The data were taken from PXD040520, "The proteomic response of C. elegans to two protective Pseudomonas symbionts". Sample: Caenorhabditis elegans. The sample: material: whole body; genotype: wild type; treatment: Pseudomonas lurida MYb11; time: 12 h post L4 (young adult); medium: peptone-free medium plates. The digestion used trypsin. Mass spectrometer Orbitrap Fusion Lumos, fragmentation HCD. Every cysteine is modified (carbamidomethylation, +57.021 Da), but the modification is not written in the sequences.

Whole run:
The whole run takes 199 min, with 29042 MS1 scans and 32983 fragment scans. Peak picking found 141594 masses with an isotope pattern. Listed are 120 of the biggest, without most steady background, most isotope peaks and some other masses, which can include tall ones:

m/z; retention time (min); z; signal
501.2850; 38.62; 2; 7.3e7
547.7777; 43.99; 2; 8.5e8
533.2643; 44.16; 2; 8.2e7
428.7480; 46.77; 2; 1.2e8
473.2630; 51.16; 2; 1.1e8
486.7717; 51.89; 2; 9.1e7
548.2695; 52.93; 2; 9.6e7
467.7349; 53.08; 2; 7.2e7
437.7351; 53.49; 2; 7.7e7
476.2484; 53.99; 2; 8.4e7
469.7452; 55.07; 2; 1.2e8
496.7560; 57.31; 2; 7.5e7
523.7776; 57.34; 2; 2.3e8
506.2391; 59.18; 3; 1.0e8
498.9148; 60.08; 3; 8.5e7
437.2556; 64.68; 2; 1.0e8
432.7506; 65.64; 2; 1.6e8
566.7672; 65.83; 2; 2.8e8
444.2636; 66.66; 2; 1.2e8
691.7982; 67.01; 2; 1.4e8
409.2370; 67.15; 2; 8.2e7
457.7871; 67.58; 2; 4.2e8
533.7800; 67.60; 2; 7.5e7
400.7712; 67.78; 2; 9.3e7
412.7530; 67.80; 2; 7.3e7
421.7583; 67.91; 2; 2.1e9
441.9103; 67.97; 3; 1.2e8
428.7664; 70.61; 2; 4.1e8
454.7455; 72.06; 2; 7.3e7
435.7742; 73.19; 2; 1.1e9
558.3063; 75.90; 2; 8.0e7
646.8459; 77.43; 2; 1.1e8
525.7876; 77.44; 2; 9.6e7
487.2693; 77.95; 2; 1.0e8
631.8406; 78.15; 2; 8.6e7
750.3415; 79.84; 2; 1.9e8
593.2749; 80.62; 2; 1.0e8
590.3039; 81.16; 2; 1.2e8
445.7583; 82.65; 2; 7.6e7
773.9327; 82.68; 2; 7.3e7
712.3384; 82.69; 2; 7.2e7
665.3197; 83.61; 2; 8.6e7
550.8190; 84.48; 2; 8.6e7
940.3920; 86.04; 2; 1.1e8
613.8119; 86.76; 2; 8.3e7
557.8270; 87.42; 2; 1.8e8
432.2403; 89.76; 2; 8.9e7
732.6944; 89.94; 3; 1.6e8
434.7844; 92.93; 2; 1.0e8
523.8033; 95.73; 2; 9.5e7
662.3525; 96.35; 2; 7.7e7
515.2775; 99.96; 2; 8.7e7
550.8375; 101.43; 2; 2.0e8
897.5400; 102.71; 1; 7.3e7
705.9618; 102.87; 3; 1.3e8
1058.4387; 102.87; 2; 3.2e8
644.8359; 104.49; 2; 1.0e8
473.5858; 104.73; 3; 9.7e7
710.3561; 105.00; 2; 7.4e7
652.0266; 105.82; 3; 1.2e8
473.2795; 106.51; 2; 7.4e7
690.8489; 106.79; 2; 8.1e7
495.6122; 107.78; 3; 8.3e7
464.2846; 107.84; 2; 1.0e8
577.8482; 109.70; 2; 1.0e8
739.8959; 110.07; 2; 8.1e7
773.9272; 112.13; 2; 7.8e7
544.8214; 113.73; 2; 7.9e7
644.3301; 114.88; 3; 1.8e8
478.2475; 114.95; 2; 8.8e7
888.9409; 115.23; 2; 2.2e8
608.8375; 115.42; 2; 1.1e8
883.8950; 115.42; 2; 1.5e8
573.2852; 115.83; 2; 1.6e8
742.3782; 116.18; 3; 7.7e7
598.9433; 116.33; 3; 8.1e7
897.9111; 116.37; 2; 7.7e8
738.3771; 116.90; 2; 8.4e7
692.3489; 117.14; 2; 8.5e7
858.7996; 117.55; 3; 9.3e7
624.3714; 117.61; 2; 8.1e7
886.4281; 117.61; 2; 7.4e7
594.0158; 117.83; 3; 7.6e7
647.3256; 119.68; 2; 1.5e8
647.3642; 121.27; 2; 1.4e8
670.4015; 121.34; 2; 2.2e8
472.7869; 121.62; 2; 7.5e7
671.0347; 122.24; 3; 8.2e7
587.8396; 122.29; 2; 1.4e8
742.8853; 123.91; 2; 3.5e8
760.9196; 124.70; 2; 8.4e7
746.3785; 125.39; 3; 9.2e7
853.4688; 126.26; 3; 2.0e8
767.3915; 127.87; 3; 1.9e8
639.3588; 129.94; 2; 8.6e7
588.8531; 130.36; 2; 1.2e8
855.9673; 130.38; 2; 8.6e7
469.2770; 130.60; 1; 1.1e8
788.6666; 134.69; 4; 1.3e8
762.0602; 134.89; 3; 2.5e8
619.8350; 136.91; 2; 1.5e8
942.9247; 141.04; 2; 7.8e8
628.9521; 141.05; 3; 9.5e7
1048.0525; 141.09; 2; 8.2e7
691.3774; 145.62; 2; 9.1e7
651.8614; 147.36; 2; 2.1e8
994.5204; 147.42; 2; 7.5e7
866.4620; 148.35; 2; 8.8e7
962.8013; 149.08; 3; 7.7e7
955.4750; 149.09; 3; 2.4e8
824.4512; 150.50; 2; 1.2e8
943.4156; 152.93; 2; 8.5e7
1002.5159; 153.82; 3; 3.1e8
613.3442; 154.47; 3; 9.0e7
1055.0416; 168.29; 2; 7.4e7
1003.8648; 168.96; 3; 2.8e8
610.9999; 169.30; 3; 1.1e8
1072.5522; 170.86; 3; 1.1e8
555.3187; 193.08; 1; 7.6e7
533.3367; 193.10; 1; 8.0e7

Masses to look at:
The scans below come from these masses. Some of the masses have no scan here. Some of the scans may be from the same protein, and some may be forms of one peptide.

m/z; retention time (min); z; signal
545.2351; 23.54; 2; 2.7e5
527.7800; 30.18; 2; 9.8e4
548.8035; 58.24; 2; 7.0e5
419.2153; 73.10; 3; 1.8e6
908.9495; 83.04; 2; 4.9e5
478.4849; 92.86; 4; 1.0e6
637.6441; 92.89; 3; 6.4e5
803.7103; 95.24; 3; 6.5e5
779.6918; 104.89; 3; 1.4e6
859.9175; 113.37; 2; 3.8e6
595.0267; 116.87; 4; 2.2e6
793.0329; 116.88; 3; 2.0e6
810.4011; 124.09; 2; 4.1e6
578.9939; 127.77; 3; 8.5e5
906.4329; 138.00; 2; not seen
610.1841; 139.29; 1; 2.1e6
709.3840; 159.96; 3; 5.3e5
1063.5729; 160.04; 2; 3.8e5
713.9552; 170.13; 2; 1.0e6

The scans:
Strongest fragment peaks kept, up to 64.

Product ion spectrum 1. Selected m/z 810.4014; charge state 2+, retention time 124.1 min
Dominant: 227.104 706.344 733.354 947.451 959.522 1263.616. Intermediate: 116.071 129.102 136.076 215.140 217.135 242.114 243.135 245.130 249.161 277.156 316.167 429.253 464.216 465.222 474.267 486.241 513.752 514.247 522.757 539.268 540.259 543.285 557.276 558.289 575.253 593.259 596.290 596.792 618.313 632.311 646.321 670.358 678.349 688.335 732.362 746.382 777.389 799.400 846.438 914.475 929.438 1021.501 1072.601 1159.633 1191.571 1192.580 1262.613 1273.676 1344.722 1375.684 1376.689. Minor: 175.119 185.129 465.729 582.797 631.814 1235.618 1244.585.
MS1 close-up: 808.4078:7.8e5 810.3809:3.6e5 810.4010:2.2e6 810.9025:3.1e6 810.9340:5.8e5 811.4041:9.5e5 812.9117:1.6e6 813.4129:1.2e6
Assignments: 116.071 y1, 914.475 y9, 464.216 b4, 593.259 b5, 706.344 b6, 947.451 b9, 522.757 b10++, 1191.571 b11, 596.290 b11++, 1262.613 b12, 631.814 b12++, 1375.684 b13, 227.104 y2-H2O, 558.289 y5-H2O, 799.400 y8-H2O, 575.253 b5-H2O, 929.438 b9-H2O, 465.222 b9-H2O++, 513.752 b10-H2O++, 514.247 b10-NH3++, 1244.585 b12-H2O, 678.349 a6, 185.129 internal-AI, 215.140 internal-EI-CO, 217.135 internal-PF-CO, 242.114 internal-PGS, 243.135 internal-EI, 245.130 internal-PF, 316.167 internal-PFA, 429.253 internal-PFAI, 486.241 internal-PGSPF, 557.276 internal-PGSPFA, 136.076 immonium Y, 596.792 b11++ isotope, 632.311 b12++ isotope, 1192.580 b11 isotope, 1263.616 b12 isotope, 1376.689 b13 isotope
Peptide matches:
1. YGDKEIPGSPFAIEP - 99%
Protein: Calponin-homology (CH) domain-containing protein (fln-1, U4PBJ9)

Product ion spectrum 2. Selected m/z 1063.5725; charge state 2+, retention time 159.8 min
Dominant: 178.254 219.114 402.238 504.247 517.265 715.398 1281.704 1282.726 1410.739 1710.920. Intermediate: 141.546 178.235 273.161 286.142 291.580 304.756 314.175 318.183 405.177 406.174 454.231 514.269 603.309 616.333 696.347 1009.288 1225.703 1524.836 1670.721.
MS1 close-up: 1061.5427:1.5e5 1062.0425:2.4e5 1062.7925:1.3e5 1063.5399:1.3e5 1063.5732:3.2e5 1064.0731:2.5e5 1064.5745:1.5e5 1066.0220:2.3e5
Assignments: 402.238 y4, 517.265 y5, 616.333 y6, 715.398 y7, 1281.704 y13, 1410.739 y14, 219.114 b2, 318.183 b3, 603.309 b6, 514.269 b5-H2O, 286.142 internal-VDA
Peptide matches:
1. FAVVDAIEGPVEAIVVDPTGK - 90%
Protein: Calponin-homology (CH) domain-containing protein (fln-1, U4PBJ9)

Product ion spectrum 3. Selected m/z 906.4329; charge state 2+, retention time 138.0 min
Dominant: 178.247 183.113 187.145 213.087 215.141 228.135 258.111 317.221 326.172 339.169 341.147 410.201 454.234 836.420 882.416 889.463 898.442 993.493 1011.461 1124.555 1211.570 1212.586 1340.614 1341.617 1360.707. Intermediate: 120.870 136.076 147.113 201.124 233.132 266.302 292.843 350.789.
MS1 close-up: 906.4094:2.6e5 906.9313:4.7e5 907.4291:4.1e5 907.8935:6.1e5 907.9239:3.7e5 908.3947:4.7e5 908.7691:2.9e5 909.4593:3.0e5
Assignments: 147.113 y1, 317.221 y3, 882.416 y8, 1011.461 y9, 1124.555 y10, 1211.570 y11, 1340.614 y12, 258.111 b3, 341.147 b4-H2O, 454.234 b5-H2O, 1341.617 y12 isotope
Peptide matches:
1. AGETIESLETDFSDGLK - 99%
Protein: Calponin-homology (CH) domain-containing protein (fln-1, U4PBJ9)

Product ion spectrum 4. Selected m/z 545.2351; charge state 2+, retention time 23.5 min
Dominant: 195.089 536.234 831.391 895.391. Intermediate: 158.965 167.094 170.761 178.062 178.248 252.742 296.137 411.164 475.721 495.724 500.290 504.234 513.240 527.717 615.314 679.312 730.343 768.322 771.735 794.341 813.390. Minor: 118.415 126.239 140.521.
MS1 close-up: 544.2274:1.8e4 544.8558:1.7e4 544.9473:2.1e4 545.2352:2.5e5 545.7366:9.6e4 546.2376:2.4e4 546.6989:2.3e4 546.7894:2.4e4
Assignments: 679.312 y5, 794.341 y6, 895.391 y7, 195.089 b2, 296.137 b3, 411.164 b4, 768.322 b7, 615.314 y5-CH4SO, 730.343 y6-CH4SO, 831.391 y7-CH4SO, 167.094 a2, 513.240 prec-CH4SO++, 536.234 prec-H2O++
Peptide matches:
1. GHTDDIEM(ox)R - 99%
Protein: Calponin-homology (CH) domain-containing protein (fln-1, U4PBJ9)

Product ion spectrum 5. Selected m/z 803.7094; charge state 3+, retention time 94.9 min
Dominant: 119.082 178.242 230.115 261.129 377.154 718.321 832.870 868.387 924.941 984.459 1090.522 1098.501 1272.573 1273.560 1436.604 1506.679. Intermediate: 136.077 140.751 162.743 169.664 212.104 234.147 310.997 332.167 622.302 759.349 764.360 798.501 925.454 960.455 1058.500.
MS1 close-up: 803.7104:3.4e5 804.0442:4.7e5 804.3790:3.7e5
Assignments: 234.147 y2, 622.302 y5, 759.349 y6, 984.459 y8, 1098.501 y9, 1272.573 y11, 718.321 y12++, 1506.679 y13, 832.870 y15++, 868.387 y16++, 924.941 y17++, 960.455 y18++, 1090.522 y20++, 230.115 b2, 377.154 b3, 212.104 b2-H2O, 261.129 internal-M(ox)L, 332.167 internal-M(ox)LA, 136.077 immonium Y
Peptide matches:
1. TQM(ox)LALASAAYSSNPQHCLDSK - 99%
Protein: Fungal lipase-type domain-containing protein (CELE_F28H7.3, Q19891)

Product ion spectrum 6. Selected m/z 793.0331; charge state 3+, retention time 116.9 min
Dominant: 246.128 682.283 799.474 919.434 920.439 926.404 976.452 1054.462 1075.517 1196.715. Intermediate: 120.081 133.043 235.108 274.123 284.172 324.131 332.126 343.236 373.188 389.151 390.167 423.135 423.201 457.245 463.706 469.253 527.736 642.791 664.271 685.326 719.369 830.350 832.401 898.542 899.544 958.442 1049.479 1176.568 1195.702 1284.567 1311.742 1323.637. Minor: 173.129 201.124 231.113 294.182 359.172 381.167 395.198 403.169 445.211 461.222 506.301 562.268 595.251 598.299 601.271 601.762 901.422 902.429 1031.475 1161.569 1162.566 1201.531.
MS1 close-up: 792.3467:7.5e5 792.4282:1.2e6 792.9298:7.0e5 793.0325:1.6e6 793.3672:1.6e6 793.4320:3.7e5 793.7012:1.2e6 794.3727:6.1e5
Assignments: 284.172 y2, 469.253 y5, 598.299 y6, 685.326 y7, 832.401 y8, 919.434 y9, 976.452 y10, 1075.517 y11, 1176.568 y12, 1323.637 y13, 920.439 y18++, 324.131 b3, 423.201 b4, 595.251 b6, 682.283 b7, 390.167 b8++, 926.404 b9, 463.706 b9++, 1054.462 b10, 527.736 b10++, 1201.531 b11, 601.271 b11++, 901.422 y9-H2O, 958.442 y10-H2O, 664.271 b7-H2O, 381.167 b8-H2O++, 1284.567 b12-H2O, 642.791 b12-H2O++, 173.129 internal-TV-CO, 201.124 internal-TV, 235.108 internal-SF, 373.188 internal-PFQ, 120.081 immonium F, 902.429 y9-H2O isotope
Peptide matches:
1. DAHVN(deam)GSPFQFTVGSFSEGGAHK - 99%
Protein: Calponin-homology (CH) domain-containing protein (fln-1, U4PBJ9)

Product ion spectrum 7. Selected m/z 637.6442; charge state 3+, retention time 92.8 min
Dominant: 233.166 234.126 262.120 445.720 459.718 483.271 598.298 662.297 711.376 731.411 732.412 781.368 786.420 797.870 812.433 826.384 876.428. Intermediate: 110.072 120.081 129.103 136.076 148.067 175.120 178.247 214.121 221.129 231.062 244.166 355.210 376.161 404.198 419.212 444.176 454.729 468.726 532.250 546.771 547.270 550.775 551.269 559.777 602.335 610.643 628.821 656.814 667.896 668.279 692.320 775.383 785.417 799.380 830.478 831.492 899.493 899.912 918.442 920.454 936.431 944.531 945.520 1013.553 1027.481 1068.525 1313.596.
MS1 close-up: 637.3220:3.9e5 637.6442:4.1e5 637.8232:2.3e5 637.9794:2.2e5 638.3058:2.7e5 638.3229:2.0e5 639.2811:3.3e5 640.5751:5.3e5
Assignments: 175.120 y1, 419.212 y3, 547.270 y5, 662.297 y6, 775.383 y7, 876.428 y8, 799.380 b7, 936.431 b8, 468.726 b8++, 355.210 y3-CH4SO, 483.271 y5-CH4SO, 598.298 y6-CH4SO, 812.433 y8-CH4SO, 668.279 b6-H2O, 781.368 b7-H2O, 918.442 b8-H2O, 459.718 b8-H2O++, 559.777 b10-H2O++, 110.072 immonium H, 120.081 immonium F
Peptide matches:
1. ETGNHFIHVTLDGAPM(ox)R - 99%
Protein: Calponin-homology (CH) domain-containing protein (fln-1, U4PBJ9)

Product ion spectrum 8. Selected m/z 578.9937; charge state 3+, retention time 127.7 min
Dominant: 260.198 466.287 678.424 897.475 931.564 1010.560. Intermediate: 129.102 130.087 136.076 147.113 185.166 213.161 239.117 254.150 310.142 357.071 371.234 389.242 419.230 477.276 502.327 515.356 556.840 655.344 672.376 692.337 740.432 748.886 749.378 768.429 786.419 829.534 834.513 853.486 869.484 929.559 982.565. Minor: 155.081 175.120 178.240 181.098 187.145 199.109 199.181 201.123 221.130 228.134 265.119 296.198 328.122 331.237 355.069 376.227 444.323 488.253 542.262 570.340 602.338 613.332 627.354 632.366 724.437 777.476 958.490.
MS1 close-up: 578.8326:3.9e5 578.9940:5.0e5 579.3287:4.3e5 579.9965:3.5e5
Assignments: 147.113 y1, 260.198 y2, 331.237 y3, 444.323 y4, 515.356 y5, 678.424 y6, 777.476 y7, 389.242 y7++, 834.513 y8, 931.564 y9, 466.287 y9++, 213.161 b2, 376.227 b3, 477.276 b4, 958.490 b9, 129.102 y1-H2O, 130.087 y1-NH3, 786.419 b7-H2O, 185.166 a2, 254.150 internal-PGV, 419.230 internal-YAIA, 488.253 internal-PGVYA, 136.076 immonium Y
Peptide matches:
1. VLYTPTEPGVYAIAIK - 99%
Protein: Calponin-homology (CH) domain-containing protein (fln-1, U4PBJ9)

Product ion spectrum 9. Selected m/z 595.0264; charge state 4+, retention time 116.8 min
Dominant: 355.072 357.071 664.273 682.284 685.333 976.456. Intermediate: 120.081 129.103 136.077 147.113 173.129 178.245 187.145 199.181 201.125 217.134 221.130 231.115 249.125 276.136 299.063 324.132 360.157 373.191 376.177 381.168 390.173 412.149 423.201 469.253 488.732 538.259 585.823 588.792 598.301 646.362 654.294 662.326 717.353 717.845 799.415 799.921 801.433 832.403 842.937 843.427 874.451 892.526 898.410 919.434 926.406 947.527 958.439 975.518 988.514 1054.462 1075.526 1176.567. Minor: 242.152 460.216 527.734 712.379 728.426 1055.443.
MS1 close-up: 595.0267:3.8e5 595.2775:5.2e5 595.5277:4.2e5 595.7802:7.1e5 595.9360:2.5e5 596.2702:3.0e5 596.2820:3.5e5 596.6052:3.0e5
The same neutral mass as scan 6, in a different charge state and at about the same time. Recurring here: that scan's y5, y6, y7, y8, y9, y10, y11 and y12.
Assignments: 147.113 y1, 469.253 y5, 598.301 y6, 685.333 y7, 832.403 y8, 919.434 y9, 460.216 y9++, 976.456 y10, 488.732 y10++, 1075.526 y11, 538.259 y11++, 1176.567 y12, 588.792 y12++, 662.326 y13++, 324.132 b3, 423.201 b4, 682.284 b7, 390.173 b8++, 926.406 b9, 1054.462 b10, 527.734 b10++, 129.103 y1-H2O, 958.439 y10-H2O, 717.353 y14-H2O++, 717.845 y14-NH3++, 664.273 b7-H2O, 381.168 b8-H2O++, 898.410 a9, 173.129 internal-TV-CO, 201.125 internal-TV, 221.130 internal-FT-CO, 231.115 internal-FT-H2O, 249.125 internal-FT, 276.136 internal-FQ, 373.191 internal-PFQ, 120.081 immonium F
Peptide matches:
1. DAHVN(deam)GSPFQFTVGSFSEGGAHK - 95%
Protein: Calponin-homology (CH) domain-containing protein (fln-1, U4PBJ9)

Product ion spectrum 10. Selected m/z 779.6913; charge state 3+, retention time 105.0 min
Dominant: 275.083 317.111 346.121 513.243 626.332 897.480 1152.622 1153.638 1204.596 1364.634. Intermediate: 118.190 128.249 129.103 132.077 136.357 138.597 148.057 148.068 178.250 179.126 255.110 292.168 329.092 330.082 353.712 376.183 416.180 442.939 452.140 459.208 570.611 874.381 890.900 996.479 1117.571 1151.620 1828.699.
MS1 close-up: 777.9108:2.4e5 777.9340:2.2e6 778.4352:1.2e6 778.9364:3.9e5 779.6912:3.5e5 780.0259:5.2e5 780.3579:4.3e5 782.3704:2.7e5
Assignments: 376.183 y3, 513.243 y4, 626.332 y5, 897.480 y8, 1117.571 y10, 1204.596 y11, 1364.634 y12, 996.479 y18++, 275.083 b2, 346.121 b3, 459.208 b4, 874.381 b8, 129.103 y1-H2O, 329.092 b3-NH3, 317.111 internal-SND, 416.180 internal-VSND
Peptide matches:
1. NCALVSNDVCSGYTAVLHNDK - 99%
Protein: Fungal lipase-type domain-containing protein (CELE_F28H7.3, Q19891)

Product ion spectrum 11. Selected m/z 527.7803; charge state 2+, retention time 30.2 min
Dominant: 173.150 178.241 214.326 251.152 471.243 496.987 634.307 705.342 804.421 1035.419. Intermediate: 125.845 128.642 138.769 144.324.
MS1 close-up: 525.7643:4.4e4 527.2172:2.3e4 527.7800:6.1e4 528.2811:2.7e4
Assignments: 634.307 y6, 705.342 y7, 804.421 y8, 471.243 y9++, 251.152 b2
Peptide matches:
1. IHVAPESSSK - 90%
Protein: Calponin-homology (CH) domain-containing protein (fln-1, U4PBJ9)

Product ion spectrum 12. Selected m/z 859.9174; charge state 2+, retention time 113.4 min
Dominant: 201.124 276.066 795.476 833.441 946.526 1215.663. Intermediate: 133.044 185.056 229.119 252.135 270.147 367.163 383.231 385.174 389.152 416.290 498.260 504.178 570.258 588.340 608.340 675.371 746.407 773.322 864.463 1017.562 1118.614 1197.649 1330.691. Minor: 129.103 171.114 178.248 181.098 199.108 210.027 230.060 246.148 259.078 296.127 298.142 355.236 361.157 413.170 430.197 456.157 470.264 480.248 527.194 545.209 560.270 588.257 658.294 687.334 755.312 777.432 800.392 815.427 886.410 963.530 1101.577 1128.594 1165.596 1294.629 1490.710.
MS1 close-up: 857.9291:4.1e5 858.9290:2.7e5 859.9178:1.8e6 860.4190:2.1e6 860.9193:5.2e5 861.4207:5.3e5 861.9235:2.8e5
Assignments: 416.290 y4, 588.340 y6, 675.371 y7, 746.407 y8, 833.441 y9, 946.526 y10, 1017.562 y11, 1118.614 y12, 1215.663 y13, 608.340 y13++, 1330.691 y14, 1490.710 y15, 229.119 b2, 389.152 b3, 504.178 b4, 773.322 b7, 886.410 b8, 129.103 y1-H2O, 815.427 y9-H2O, 1101.577 y12-NH3, 1197.649 y13-H2O, 755.312 b7-H2O, 201.124 a2, 361.157 a3, 171.114 internal-GL, 181.098 internal-PT-H2O, 199.108 internal-PT, 252.135 internal-PTA-H2O, 270.147 internal-PTA, 276.066 internal-CD, 383.231 internal-PTAI, 385.174 internal-DPTA, 470.264 internal-PTAIS, 133.044 immonium C(cam)
Peptide matches:
1. DLCDPTAISASGDGLVK - 99%
Protein: Calponin-homology (CH) domain-containing protein (fln-1, U4PBJ9)

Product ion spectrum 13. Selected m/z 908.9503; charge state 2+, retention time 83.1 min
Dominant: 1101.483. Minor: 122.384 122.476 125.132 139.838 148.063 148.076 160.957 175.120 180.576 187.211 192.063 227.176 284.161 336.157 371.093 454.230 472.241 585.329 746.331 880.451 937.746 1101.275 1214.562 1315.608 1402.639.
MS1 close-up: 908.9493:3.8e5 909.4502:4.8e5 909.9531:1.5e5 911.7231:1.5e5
Assignments: 175.120 y1, 746.331 y6, 1101.483 y9, 1214.562 y10, 1315.608 y11, 1402.639 y12, 227.176 b2, 585.329 b6-H2O
Peptide matches:
1. LLSTSTIPEENEEQAR - 90%
Protein: Signal recognition particle 14 kDa protein (CELE_F25G6.9, O16928)

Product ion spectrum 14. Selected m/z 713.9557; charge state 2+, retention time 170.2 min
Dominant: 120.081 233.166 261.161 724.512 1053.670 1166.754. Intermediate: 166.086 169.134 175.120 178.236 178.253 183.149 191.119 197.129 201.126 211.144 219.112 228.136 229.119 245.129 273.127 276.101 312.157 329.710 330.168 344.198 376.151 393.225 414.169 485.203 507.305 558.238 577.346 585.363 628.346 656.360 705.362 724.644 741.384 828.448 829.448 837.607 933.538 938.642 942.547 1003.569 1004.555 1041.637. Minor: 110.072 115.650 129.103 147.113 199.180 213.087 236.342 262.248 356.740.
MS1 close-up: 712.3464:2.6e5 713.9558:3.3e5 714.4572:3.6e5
Assignments: 175.120 y1, 724.512 y6, 938.642 y8, 1053.670 y9, 1166.754 y10, 261.161 b2, 233.166 a2, 183.149 internal-LP-CO, 201.126 internal-ID-CO, 211.144 internal-LP, 229.119 internal-ID, 312.157 internal-IDT-H2O, 330.168 internal-IDT, 120.081 immonium F
Peptide matches:
1. FLIDTLPILLIR - 99%
Protein: Signal recognition particle 14 kDa protein (CELE_F25G6.9, O16928)

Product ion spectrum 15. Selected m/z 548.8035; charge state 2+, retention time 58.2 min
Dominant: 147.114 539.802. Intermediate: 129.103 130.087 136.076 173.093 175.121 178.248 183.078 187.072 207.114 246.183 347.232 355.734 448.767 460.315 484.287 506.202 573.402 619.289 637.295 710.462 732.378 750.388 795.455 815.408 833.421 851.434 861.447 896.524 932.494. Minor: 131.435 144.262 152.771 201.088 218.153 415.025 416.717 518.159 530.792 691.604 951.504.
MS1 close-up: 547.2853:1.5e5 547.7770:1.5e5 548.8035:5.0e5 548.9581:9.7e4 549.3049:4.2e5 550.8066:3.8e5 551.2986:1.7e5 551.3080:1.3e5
Assignments: 147.114 y1, 246.183 y2, 347.232 y3, 460.315 y4, 573.402 y5, 710.462 y6, 355.734 y6++, 896.524 y8, 448.767 y8++, 484.287 y9++, 201.088 b2, 637.295 b6, 750.388 b7, 851.434 b8, 129.103 y1-H2O, 130.087 y1-NH3, 183.078 b2-H2O, 506.202 b5-H2O, 619.289 b6-H2O, 732.378 b7-H2O, 833.421 b8-H2O, 932.494 b9-H2O, 173.093 a2, 539.802 prec-H2O++, 187.072 internal-GE
Peptide matches:
1. EAGEHLITVK - 99%
Protein: Calponin-homology (CH) domain-containing protein (fln-1, U4PBJ9)

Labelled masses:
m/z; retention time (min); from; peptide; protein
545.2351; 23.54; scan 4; GHTDDIEM(ox)R; fln-1
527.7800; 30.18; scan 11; IHVAPESSSK; fln-1
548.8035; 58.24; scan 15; EAGEHLITVK; fln-1
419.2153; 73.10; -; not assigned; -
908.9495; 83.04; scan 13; LLSTSTIPEENEEQAR; Signal recognition particle 14 kDa protein (O16928)
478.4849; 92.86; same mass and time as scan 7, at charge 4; ETGNHFIHVTLDGAPM(ox)R; fln-1
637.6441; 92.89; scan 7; ETGNHFIHVTLDGAPM(ox)R; fln-1
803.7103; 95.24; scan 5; TQM(ox)LALASAAYSSNPQHCLDSK; Fungal lipase-type domain-containing protein (Q19891)
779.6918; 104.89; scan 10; NCALVSNDVCSGYTAVLHNDK; Fungal lipase-type domain-containing protein (Q19891)
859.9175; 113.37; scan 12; DLCDPTAISASGDGLVK; fln-1
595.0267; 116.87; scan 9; DAHVN(deam)GSPFQFTVGSFSEGGAHK; fln-1
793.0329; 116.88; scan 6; DAHVN(deam)GSPFQFTVGSFSEGGAHK; fln-1
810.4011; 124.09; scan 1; YGDKEIPGSPFAIEP; fln-1
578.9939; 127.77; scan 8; VLYTPTEPGVYAIAIK; fln-1
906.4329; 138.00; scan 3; AGETIESLETDFSDGLK; fln-1
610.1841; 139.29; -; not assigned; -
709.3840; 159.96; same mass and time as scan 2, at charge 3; FAVVDAIEGPVEAIVVDPTGK; fln-1
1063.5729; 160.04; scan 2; FAVVDAIEGPVEAIVVDPTGK; fln-1
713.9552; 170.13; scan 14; FLIDTLPILLIR; Signal recognition particle 14 kDa protein (O16928)

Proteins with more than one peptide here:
- Scans 1, 2, 3, 4, 6, 7, 8, 9, 11, 12 and 15: 10 peptides of Calponin-homology (CH) domain-containing protein (fln-1, U4PBJ9). These scans cover residues 43-59, 377-397, 541-550, 1629-1638, 1718-1733, 1799-1807, 1834-1856, 2013-2029, 2041-2057 and 2245-2259 of its 2259 residues.
- Scans 5 and 10: 2 peptides of Fungal lipase-type domain-containing protein (CELE_F28H7.3, Q19891). These scans cover residues 34-55 and 69-89 of its 294 residues.
- Scans 13 and 14: 2 peptides of Signal recognition particle 14 kDa protein (CELE_F25G6.9, O16928). These scans cover residues 66-77 and 535-550 of its 1373 residues.